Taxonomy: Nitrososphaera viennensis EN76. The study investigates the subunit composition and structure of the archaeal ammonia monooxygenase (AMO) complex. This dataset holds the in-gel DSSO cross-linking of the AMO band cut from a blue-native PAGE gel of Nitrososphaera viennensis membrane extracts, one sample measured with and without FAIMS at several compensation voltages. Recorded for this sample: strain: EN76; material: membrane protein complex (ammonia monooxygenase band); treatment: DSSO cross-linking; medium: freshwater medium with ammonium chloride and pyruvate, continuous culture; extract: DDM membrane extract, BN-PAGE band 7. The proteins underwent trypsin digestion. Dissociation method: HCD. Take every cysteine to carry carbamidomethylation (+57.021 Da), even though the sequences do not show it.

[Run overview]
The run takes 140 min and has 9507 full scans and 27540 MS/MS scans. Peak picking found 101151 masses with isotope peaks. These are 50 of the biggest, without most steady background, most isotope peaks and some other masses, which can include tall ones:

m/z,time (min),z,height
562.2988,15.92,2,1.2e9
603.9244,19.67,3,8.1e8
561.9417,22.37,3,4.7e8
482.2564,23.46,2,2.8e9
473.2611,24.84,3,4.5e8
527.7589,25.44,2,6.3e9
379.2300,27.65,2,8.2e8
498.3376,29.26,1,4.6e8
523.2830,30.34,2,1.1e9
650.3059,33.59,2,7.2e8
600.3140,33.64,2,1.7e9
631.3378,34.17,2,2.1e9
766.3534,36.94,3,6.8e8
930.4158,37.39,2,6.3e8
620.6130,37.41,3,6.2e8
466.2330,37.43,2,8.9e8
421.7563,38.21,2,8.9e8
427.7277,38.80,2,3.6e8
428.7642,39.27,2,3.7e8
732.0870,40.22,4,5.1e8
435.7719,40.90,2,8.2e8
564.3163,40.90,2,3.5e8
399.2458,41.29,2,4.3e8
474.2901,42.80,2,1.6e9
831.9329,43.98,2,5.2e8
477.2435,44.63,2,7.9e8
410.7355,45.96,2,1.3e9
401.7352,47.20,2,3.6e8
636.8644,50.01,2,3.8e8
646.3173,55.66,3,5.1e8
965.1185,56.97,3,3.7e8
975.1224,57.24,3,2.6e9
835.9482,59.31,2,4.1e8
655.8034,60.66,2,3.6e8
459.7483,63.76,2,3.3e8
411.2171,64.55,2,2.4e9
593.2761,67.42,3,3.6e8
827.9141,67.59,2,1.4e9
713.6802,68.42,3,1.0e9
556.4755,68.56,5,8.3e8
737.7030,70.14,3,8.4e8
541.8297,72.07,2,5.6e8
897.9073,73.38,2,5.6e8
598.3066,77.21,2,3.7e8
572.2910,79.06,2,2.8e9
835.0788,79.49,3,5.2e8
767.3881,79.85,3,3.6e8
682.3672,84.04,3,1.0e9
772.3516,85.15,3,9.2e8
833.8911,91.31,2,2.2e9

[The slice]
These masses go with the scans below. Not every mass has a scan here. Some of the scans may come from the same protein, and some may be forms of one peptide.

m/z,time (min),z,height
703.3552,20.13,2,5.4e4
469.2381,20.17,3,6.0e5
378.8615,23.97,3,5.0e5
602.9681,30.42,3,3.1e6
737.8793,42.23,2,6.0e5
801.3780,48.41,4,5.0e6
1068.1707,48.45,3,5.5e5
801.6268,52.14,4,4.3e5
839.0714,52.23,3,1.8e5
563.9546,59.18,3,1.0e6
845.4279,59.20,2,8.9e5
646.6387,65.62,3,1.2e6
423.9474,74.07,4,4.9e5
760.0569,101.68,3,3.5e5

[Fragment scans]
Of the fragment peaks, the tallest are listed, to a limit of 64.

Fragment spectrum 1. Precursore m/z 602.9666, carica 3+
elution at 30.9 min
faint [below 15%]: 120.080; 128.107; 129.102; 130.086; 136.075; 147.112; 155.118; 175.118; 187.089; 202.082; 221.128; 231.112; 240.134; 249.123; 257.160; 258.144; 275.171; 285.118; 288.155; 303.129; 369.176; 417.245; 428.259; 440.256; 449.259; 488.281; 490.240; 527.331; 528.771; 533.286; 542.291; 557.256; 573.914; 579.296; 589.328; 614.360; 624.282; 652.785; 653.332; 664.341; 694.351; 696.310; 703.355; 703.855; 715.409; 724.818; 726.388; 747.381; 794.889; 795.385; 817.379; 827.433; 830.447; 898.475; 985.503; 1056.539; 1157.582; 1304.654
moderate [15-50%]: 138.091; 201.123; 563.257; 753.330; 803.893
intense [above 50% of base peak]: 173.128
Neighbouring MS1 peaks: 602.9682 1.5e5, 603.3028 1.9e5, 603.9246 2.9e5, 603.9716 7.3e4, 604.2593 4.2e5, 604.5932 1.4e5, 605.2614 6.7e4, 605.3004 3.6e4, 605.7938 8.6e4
Matches:
  TVSNTFTASATHTNVQK (confidence 99%)
From: Uncharacterized protein (NVIE_000970, A0A060HF89)
Peak assignments: {"147.112": "y1", "275.171": "y2", "138.091": "y2++", "488.281": "y4", "589.328": "y5", "726.388": "y6", "827.433": "y7", "898.475": "y8", "985.503": "y9", "1056.539": "y10", "528.771": "y10++", "1157.582": "y11", "579.296": "y11++", "1304.654": "y12", "703.355": "y13++", "803.893": "y15++", "201.123": "b2", "288.155": "b3", "129.102": "y1-H2O", "130.086": "y1-NH3", "257.160": "y2-H2O", "258.144": "y2-NH3", "694.351": "y13-H2O++", "794.889": "y15-H2O++", "795.385": "y15-NH3++", "173.128": "a2", "202.082": "SN internal", "221.128": "TF-CO internal", "231.112": "TF-H2O internal", "249.123": "TF internal", "285.118": "SNT-H2O internal", "303.129": "SNT internal", "120.080": "immonium F", "703.855": "y13++ M+1"}

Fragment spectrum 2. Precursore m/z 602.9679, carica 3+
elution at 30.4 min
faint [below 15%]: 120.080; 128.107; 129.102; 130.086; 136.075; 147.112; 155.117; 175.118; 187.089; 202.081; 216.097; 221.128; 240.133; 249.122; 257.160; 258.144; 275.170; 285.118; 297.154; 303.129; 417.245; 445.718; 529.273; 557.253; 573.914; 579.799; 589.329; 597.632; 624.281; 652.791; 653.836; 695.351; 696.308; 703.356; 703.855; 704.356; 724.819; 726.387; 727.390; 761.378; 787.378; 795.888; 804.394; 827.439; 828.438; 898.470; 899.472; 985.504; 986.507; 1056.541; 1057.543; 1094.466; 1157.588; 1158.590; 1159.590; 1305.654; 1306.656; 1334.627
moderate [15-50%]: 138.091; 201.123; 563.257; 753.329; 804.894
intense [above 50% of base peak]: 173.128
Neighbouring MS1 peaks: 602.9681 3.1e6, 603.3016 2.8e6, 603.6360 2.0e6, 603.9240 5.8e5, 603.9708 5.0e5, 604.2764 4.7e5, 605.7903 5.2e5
The same precursor as scan 1 and at about the same time. Recurring here: scan 1's y5, y6, y7, y8, y9, y10, y11 and y13++.
Matches:
  TVSNTFTASATHTNVQK (confidence 99%)
From: Uncharacterized protein (NVIE_000970, A0A060HF89)
Peak assignments: {"147.112": "y1", "275.170": "y2", "138.091": "y2++", "589.329": "y5", "726.387": "y6", "827.439": "y7", "898.470": "y8", "985.504": "y9", "1056.541": "y10", "1157.588": "y11", "703.356": "y13++", "201.123": "b2", "129.102": "y1-H2O", "130.086": "y1-NH3", "257.160": "y2-H2O", "258.144": "y2-NH3", "804.394": "b8-H2O", "173.128": "a2", "202.081": "SN internal", "216.097": "NT internal", "221.128": "TF-CO internal", "249.122": "TF internal", "285.118": "SNT-H2O internal", "303.129": "SNT internal", "120.080": "immonium F", "703.855": "y13++ M+1"}

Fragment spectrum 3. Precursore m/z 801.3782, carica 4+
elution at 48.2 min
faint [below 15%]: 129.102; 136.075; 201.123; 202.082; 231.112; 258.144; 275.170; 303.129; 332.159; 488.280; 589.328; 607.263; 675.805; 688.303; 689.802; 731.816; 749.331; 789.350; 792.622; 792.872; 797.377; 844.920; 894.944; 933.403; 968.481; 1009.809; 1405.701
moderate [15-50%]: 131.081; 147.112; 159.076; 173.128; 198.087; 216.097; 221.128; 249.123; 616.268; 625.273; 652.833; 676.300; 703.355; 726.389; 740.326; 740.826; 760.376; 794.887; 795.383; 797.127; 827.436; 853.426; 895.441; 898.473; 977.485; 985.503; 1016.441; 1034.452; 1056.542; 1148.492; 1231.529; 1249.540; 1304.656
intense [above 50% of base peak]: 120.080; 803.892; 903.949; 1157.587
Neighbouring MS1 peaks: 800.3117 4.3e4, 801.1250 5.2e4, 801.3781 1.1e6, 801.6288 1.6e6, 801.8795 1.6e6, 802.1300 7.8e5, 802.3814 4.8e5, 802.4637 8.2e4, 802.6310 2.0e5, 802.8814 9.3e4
Compared with scan 2, the neutral mass is about 1395.60 Da heavier. Recurring here: scan 2's y5, y6, y7, y8, y9, y10, y11 and y13++.
Matches:
  ASGTYAHTSGTNTFTVSNTFTASATHTNVQK (confidence 99%)
From: Uncharacterized protein (NVIE_000970, A0A060HF89)
Peak assignments: {"147.112": "y1", "275.170": "y2", "488.280": "y4", "589.328": "y5", "726.389": "y6", "827.436": "y7", "898.473": "y8", "985.503": "y9", "1056.542": "y10", "1157.587": "y11", "1304.656": "y12", "652.833": "y12++", "1405.701": "y13", "703.355": "y13++", "760.376": "y14++", "803.892": "y15++", "853.426": "y16++", "903.949": "y17++", "977.485": "y18++", "159.076": "b2", "216.097": "b3", "688.303": "b7", "789.350": "b8", "933.403": "b10", "1034.452": "b11", "1148.492": "b12", "1249.540": "b13", "625.273": "b13++", "749.331": "b15++", "129.102": "y1-H2O", "258.144": "y2-NH3", "968.481": "y9-NH3", "794.887": "y15-H2O++", "795.383": "y15-NH3++", "844.920": "y16-NH3++", "894.944": "y17-H2O++", "895.441": "y17-NH3++", "198.087": "b3-H2O", "1016.441": "b11-H2O", "1231.529": "b13-H2O", "616.268": "b13-H2O++", "689.802": "b14-H2O++", "740.326": "b15-H2O++", "131.081": "a2", "797.127": "p-NH3++++", "173.128": "TV-CO internal", "201.123": "TV internal", "202.082": "SN internal", "221.128": "TF-CO internal", "231.112": "TF-H2O internal", "249.123": "TF internal", "303.129": "SNT internal", "120.080": "immonium F", "136.075": "immonium Y", "740.826": "b15-H2O++ M+1", "797.377": "p-NH3++++ M+1"}

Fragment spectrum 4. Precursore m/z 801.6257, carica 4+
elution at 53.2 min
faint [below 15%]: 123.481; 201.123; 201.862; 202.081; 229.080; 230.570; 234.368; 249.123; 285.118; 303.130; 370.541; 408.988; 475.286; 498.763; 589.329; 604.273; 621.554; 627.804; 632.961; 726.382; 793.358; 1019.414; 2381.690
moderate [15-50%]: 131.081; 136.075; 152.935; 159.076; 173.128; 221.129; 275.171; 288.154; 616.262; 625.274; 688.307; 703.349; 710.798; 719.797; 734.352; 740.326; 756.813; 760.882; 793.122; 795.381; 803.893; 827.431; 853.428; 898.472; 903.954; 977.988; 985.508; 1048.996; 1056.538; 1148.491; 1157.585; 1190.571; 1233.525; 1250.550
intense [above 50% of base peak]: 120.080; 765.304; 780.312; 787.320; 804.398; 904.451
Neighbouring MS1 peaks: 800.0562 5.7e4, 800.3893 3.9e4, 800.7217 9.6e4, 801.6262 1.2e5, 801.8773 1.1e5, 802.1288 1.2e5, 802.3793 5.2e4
Matches:
  ASGTYAHTSGTNTFTVSNTFTASATHTNVQK at M+1 (confidence 45%)
  ASGTYAHTSGTNTFTVSN(deam)TFTASATHTNVQK (confidence 15%)
  ASGTYAHTSGTN(deam)TFTVSNTFTASATHTNVQK (confidence 5%)
From: Uncharacterized protein (NVIE_000970, A0A060HF89), if the peptide is right
Peak assignments, assuming the first: {"275.171": "y2", "589.329": "y5", "726.382": "y6", "827.431": "y7", "898.472": "y8", "985.508": "y9", "1056.538": "y10", "1157.585": "y11", "703.349": "y13++", "803.893": "y15++", "853.428": "y16++", "903.954": "y17++", "159.076": "b2", "688.307": "b7", "1148.491": "b12", "625.274": "b13++", "795.381": "y15-NH3++", "616.262": "b13-H2O++", "740.326": "b15-H2O++", "131.081": "a2", "173.128": "TV-CO internal", "201.123": "TV internal", "202.081": "SN internal", "221.129": "TF-CO internal", "249.123": "TF internal", "285.118": "SNT-H2O internal", "288.154": "TVS internal", "303.130": "SNT internal", "120.080": "immonium F", "136.075": "immonium Y", "804.398": "y15++ M+1", "904.451": "y17++ M+1"}

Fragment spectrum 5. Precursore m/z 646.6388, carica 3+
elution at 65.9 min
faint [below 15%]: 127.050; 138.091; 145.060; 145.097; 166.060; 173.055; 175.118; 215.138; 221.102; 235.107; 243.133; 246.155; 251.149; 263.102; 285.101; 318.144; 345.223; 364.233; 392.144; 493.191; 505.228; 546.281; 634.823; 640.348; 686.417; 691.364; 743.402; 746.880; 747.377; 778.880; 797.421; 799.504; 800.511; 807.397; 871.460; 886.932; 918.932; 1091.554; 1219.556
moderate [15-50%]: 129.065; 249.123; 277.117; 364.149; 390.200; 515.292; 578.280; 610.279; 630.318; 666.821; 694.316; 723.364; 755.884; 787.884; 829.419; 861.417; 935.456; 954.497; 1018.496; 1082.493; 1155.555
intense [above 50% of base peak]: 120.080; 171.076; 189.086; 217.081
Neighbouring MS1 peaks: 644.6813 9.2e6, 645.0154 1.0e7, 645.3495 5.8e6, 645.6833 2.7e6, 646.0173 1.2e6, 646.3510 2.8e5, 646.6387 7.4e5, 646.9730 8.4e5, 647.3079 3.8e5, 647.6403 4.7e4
Matches:
  TDFEIIHM(ox)QLDSM(ox)VAR (confidence 99%)
From: Glycosyl transferase family 2 (NVIE_000880, A0A060HBW5)
Peak assignments: {"175.118": "y1", "246.155": "y2", "345.223": "y3", "694.316": "y6", "807.397": "y7", "935.456": "y8", "1082.493": "y9", "1219.556": "y10", "610.279": "y10++", "666.821": "y11++", "723.364": "y12++", "787.884": "y13++", "861.417": "y14++", "918.932": "y15++", "217.081": "b2", "364.149": "b3", "493.191": "b4", "515.292": "y5-CH4SO", "630.318": "y6-CH4SO", "743.402": "y7-CH4SO", "871.460": "y8-CH4SO", "1018.496": "y9-CH4SO", "1155.555": "y10-CH4SO", "578.280": "y10-CH4SO++", "634.823": "y11-CH4SO++", "691.364": "y12-CH4SO++", "755.884": "y13-CH4SO++", "778.880": "y13-H2O++", "829.419": "y14-CH4SO++", "886.932": "y15-CH4SO++", "189.086": "a2", "215.138": "EI-CO internal", "235.107": "DF-CO internal", "243.133": "EI internal", "249.123": "FE-CO internal", "251.149": "IH internal", "263.102": "DF internal", "277.117": "FE internal", "285.101": "HM(ox) internal", "364.233": "IIH internal", "390.200": "FEI internal", "392.144": "DFE internal", "505.228": "DFEI internal", "120.080": "immonium F"}

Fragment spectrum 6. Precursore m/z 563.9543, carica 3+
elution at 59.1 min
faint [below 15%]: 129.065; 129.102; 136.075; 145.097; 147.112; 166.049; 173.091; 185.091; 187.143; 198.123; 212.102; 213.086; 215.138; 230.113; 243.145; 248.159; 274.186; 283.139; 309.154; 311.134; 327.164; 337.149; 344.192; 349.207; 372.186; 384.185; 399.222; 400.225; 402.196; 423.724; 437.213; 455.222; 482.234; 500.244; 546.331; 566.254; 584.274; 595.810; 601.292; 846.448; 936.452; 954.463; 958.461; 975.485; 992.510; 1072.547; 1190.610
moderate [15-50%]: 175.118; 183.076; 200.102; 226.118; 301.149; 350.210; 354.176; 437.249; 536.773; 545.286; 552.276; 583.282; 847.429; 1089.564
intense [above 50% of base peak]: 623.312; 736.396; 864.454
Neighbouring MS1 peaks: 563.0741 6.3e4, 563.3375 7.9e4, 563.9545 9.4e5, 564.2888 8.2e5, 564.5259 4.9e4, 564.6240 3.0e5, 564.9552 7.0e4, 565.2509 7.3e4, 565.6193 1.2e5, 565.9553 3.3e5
Matches:
  AQTAQTPQQLADYVR (confidence 99%)
From: Glycosyl transferase family 2 (NVIE_000880, A0A060HBW5)
Peak assignments: {"175.118": "y1", "274.186": "y2", "437.249": "y3", "552.276": "y4", "623.312": "y5", "736.396": "y6", "864.454": "y7", "992.510": "y8", "1089.564": "y9", "545.286": "y9++", "1190.610": "y10", "595.810": "y10++", "200.102": "b2", "301.149": "b3", "372.186": "b4", "500.244": "b5", "601.292": "b6", "954.463": "b9", "846.448": "y7-H2O", "847.429": "y7-NH3", "423.724": "y7-H2O++", "975.485": "y8-NH3", "1072.547": "y9-NH3", "536.773": "y9-NH3++", "183.076": "b2-NH3", "283.139": "b3-H2O", "354.176": "b4-H2O", "482.234": "b5-H2O", "583.282": "b6-H2O", "936.452": "b9-H2O", "344.192": "a4", "145.097": "TA-CO internal", "173.091": "TA internal", "198.123": "PQ-CO internal", "212.102": "QT-H2O internal", "226.118": "PQ internal", "230.113": "QT internal", "309.154": "QTP-H2O internal", "327.164": "QTP internal", "402.196": "TAQT internal", "455.222": "QTPQ internal", "136.075": "immonium Y"}

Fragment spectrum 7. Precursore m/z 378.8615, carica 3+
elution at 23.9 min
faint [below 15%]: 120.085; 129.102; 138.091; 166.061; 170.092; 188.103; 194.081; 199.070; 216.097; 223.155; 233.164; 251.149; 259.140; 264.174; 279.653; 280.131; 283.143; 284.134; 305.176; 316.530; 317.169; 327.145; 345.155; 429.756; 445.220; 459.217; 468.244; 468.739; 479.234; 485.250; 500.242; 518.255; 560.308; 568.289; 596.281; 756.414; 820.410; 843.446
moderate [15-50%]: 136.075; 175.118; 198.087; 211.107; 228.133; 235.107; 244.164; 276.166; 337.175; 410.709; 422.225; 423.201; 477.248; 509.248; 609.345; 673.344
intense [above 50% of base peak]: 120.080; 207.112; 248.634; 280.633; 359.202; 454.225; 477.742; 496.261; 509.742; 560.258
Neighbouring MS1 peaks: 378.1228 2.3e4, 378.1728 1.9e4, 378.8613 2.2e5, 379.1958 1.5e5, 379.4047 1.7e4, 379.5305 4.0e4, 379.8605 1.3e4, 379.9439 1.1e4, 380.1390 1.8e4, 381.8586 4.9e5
Matches:
  VQSFIHM(ox)TR (confidence 99%)
From: Glycosyl transferase family 2 (NVIE_000880, A0A060HBW5)
Peak assignments: {"175.118": "y1", "276.166": "y2", "423.201": "y3", "560.258": "y4", "280.633": "y4++", "673.344": "y5", "337.175": "y5++", "820.410": "y6", "410.709": "y6++", "454.225": "y7++", "518.255": "y8++", "228.133": "b2", "259.140": "y2-NH3", "359.202": "y3-CH4SO", "496.261": "y4-CH4SO", "248.634": "y4-CH4SO++", "609.345": "y5-CH4SO", "305.176": "y5-CH4SO++", "756.414": "y6-CH4SO", "843.446": "y7-CH4SO", "422.225": "y7-CH4SO++", "445.220": "y7-H2O++", "509.248": "y8-H2O++", "509.742": "y8-NH3++", "211.107": "b2-NH3", "188.103": "QS-CO internal", "198.087": "QS-H2O internal", "207.112": "SF-CO internal", "216.097": "QS internal", "223.155": "IH-CO internal", "235.107": "SF internal", "251.149": "IH internal", "485.250": "SFIH internal", "120.080": "immonium F"}

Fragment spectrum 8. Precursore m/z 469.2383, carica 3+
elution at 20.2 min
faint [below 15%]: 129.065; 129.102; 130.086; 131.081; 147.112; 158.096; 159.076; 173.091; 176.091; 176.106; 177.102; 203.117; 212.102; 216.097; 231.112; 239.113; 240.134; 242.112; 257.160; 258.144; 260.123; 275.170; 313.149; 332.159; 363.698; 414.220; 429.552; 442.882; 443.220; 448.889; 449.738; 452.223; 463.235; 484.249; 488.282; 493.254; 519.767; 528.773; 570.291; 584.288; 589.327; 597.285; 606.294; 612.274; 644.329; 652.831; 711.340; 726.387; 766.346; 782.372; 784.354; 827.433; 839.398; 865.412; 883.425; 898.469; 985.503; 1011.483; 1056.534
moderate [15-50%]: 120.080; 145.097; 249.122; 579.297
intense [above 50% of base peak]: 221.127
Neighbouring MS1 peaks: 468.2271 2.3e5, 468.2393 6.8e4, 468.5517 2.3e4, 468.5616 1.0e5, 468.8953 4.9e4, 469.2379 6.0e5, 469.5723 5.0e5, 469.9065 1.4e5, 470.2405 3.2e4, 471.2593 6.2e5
Against scan 1, the neutral mass is about 401.18 Da lighter. Shared peaks include scan 1's y5, y6, y7, y8, y9, y10, y10++ and y11++.
Matches:
  TFTASATHTNVQK (confidence 99%)
From: Uncharacterized protein (NVIE_000970, A0A060HF89)
Peak assignments: {"147.112": "y1", "275.170": "y2", "488.282": "y4", "589.327": "y5", "726.387": "y6", "363.698": "y6++", "827.433": "y7", "414.220": "y7++", "898.469": "y8", "449.738": "y8++", "985.503": "y9", "493.254": "y9++", "1056.534": "y10", "528.773": "y10++", "579.297": "y11++", "652.831": "y12++", "249.122": "b2", "129.102": "y1-H2O", "130.086": "y1-NH3", "257.160": "y2-H2O", "258.144": "y2-NH3", "484.249": "y9-H2O++", "519.767": "y10-H2O++", "570.291": "y11-H2O++", "231.112": "b2-H2O", "332.159": "b3-H2O", "221.127": "a2", "463.235": "p-H2O+++", "131.081": "AS-CO internal", "145.097": "TA-CO internal", "159.076": "AS internal", "173.091": "TA internal", "216.097": "TN internal", "239.113": "TH internal", "242.112": "TAS-H2O internal", "260.123": "TAS internal", "443.220": "TNVQ internal", "452.223": "HTNV internal", "120.080": "immonium F"}

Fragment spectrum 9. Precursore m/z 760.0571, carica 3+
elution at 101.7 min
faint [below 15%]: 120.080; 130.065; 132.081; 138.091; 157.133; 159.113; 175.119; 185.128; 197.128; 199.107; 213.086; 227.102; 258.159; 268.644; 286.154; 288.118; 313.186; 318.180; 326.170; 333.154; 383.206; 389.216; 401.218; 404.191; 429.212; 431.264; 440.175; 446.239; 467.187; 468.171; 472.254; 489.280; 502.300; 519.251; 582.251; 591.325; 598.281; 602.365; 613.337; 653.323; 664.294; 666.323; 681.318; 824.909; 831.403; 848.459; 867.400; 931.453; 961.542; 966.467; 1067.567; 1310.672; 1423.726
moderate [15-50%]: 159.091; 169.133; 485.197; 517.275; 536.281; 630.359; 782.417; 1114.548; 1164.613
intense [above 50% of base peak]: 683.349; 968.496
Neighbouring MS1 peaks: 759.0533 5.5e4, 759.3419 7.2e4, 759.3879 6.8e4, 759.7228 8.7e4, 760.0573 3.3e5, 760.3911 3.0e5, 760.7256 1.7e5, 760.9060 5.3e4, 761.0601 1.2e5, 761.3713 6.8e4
Matches:
  LAQGFIPESGNPVWVFPTYR (confidence 99%)
From: Glycosyl transferase family 2 (NVIE_000880, A0A060HBW5)
Peak assignments: {"175.119": "y1", "536.281": "y4", "268.644": "y4++", "683.349": "y5", "782.417": "y6", "968.496": "y7", "1067.567": "y8", "1164.613": "y9", "824.909": "y14++", "185.128": "b2", "313.186": "b3", "517.275": "b5", "630.359": "b6", "1114.548": "b11", "1310.672": "b13", "519.251": "y4-NH3", "666.323": "y5-NH3", "613.337": "b6-NH3", "157.133": "a2", "489.280": "a5", "602.365": "a6", "169.133": "PV-CO internal", "197.128": "PV internal", "199.107": "PT internal", "227.102": "PE internal", "258.159": "VW-CO internal", "286.154": "VW internal", "318.180": "GFI internal", "333.154": "QGF internal", "383.206": "PVW internal", "404.191": "AQGF internal", "446.239": "QGFI internal", "485.197": "PESGN internal", "582.251": "PESGNP internal", "120.080": "immonium F", "159.091": "immonium W"}

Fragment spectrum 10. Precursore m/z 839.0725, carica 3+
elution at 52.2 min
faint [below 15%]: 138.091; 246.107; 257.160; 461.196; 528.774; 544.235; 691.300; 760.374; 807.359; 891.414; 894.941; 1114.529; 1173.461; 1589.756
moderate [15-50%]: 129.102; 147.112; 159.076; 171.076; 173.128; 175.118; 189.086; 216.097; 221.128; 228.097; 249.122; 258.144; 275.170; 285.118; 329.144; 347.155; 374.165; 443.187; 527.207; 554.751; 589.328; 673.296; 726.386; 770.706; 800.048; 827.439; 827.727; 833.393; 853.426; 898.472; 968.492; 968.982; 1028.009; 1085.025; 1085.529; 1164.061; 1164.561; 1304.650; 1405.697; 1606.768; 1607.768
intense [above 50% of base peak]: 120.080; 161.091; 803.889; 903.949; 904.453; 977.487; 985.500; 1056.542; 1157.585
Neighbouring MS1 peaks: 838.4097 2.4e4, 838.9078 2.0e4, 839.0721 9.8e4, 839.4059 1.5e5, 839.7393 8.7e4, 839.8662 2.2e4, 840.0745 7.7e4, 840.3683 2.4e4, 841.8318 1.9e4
Against scan 3, this peptide measures about 687.29 Da lighter. The peaks in common include scan 3's y11, y12, y13, y14++, y15++, y16++, y17++ and y18++. Moved by the same mass: scan 3's b11 to 347.155 (b4 here), b12 to 461.196 (b5 here).
Matches:
  TSGTNTFTVSNTFTASATHTNVQK (confidence 99%)
From: Uncharacterized protein (NVIE_000970, A0A060HF89)
Peak assignments: {"147.112": "y1", "275.170": "y2", "138.091": "y2++", "589.328": "y5", "726.386": "y6", "827.439": "y7", "898.472": "y8", "985.500": "y9", "1056.542": "y10", "528.774": "y10++", "1157.585": "y11", "1304.650": "y12", "1405.697": "y13", "760.374": "y14++", "1606.768": "y15", "803.889": "y15++", "853.426": "y16++", "903.949": "y17++", "977.487": "y18++", "1028.009": "y19++", "1085.025": "y20++", "1164.061": "y22++", "189.086": "b2", "246.107": "b3", "347.155": "b4", "461.196": "b5", "129.102": "y1-H2O", "257.160": "y2-H2O", "258.144": "y2-NH3", "1589.756": "y15-NH3", "894.941": "y17-H2O++", "171.076": "b2-H2O", "228.097": "b3-H2O", "329.144": "b4-H2O", "443.187": "b5-H2O", "544.235": "b6-H2O", "691.300": "b7-H2O", "891.414": "b9-H2O", "161.091": "a2", "833.393": "p-NH3+++", "159.076": "GT internal", "216.097": "TN internal", "221.128": "TF-CO internal", "249.122": "TF internal", "374.165": "GTNT internal", "120.080": "immonium F", "904.453": "y17++ M+1", "1085.529": "y20++ M+1", "1164.561": "y22++ M+1", "1607.768": "y15 M+1"}

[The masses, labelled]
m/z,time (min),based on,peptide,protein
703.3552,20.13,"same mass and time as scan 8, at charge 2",TFTASATHTNVQK,Uncharacterized protein (A0A060HF89)
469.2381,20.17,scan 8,TFTASATHTNVQK,Uncharacterized protein (A0A060HF89)
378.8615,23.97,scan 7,VQSFIHM(ox)TR,Glycosyl transferase family 2 (A0A060HBW5)
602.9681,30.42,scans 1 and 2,TVSNTFTASATHTNVQK,Uncharacterized protein (A0A060HF89)
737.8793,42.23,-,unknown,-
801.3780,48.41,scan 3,ASGTYAHTSGTNTFTVSNTFTASATHTNVQK,Uncharacterized protein (A0A060HF89)
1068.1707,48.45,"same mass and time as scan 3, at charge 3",ASGTYAHTSGTNTFTVSNTFTASATHTNVQK,Uncharacterized protein (A0A060HF89)
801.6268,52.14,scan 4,ASGTYAHTSGTNTFTVSNTFTASATHTNVQK at M+1 (only a guess),"Uncharacterized protein (A0A060HF89), if the peptide is right"
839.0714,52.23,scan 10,TSGTNTFTVSNTFTASATHTNVQK,Uncharacterized protein (A0A060HF89)
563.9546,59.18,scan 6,AQTAQTPQQLADYVR,Glycosyl transferase family 2 (A0A060HBW5)
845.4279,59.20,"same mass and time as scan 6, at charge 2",AQTAQTPQQLADYVR,Glycosyl transferase family 2 (A0A060HBW5)
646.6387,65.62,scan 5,TDFEIIHM(ox)QLDSM(ox)VAR,Glycosyl transferase family 2 (A0A060HBW5)
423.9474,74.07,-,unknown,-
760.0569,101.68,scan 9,LAQGFIPESGNPVWVFPTYR,Glycosyl transferase family 2 (A0A060HBW5)

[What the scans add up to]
- Scans 1, 2, 3, 8 and 10: 4 peptides of Uncharacterized protein (NVIE_000970, A0A060HF89). These scans cover residues 122-152 of its 190 residues. Scan 4 may belong here too.
- Scans 5, 6, 7 and 9: 4 peptides of Glycosyl transferase family 2 (NVIE_000880, A0A060HBW5). These scans cover residues 320-328 and 569-619 of its 700 residues.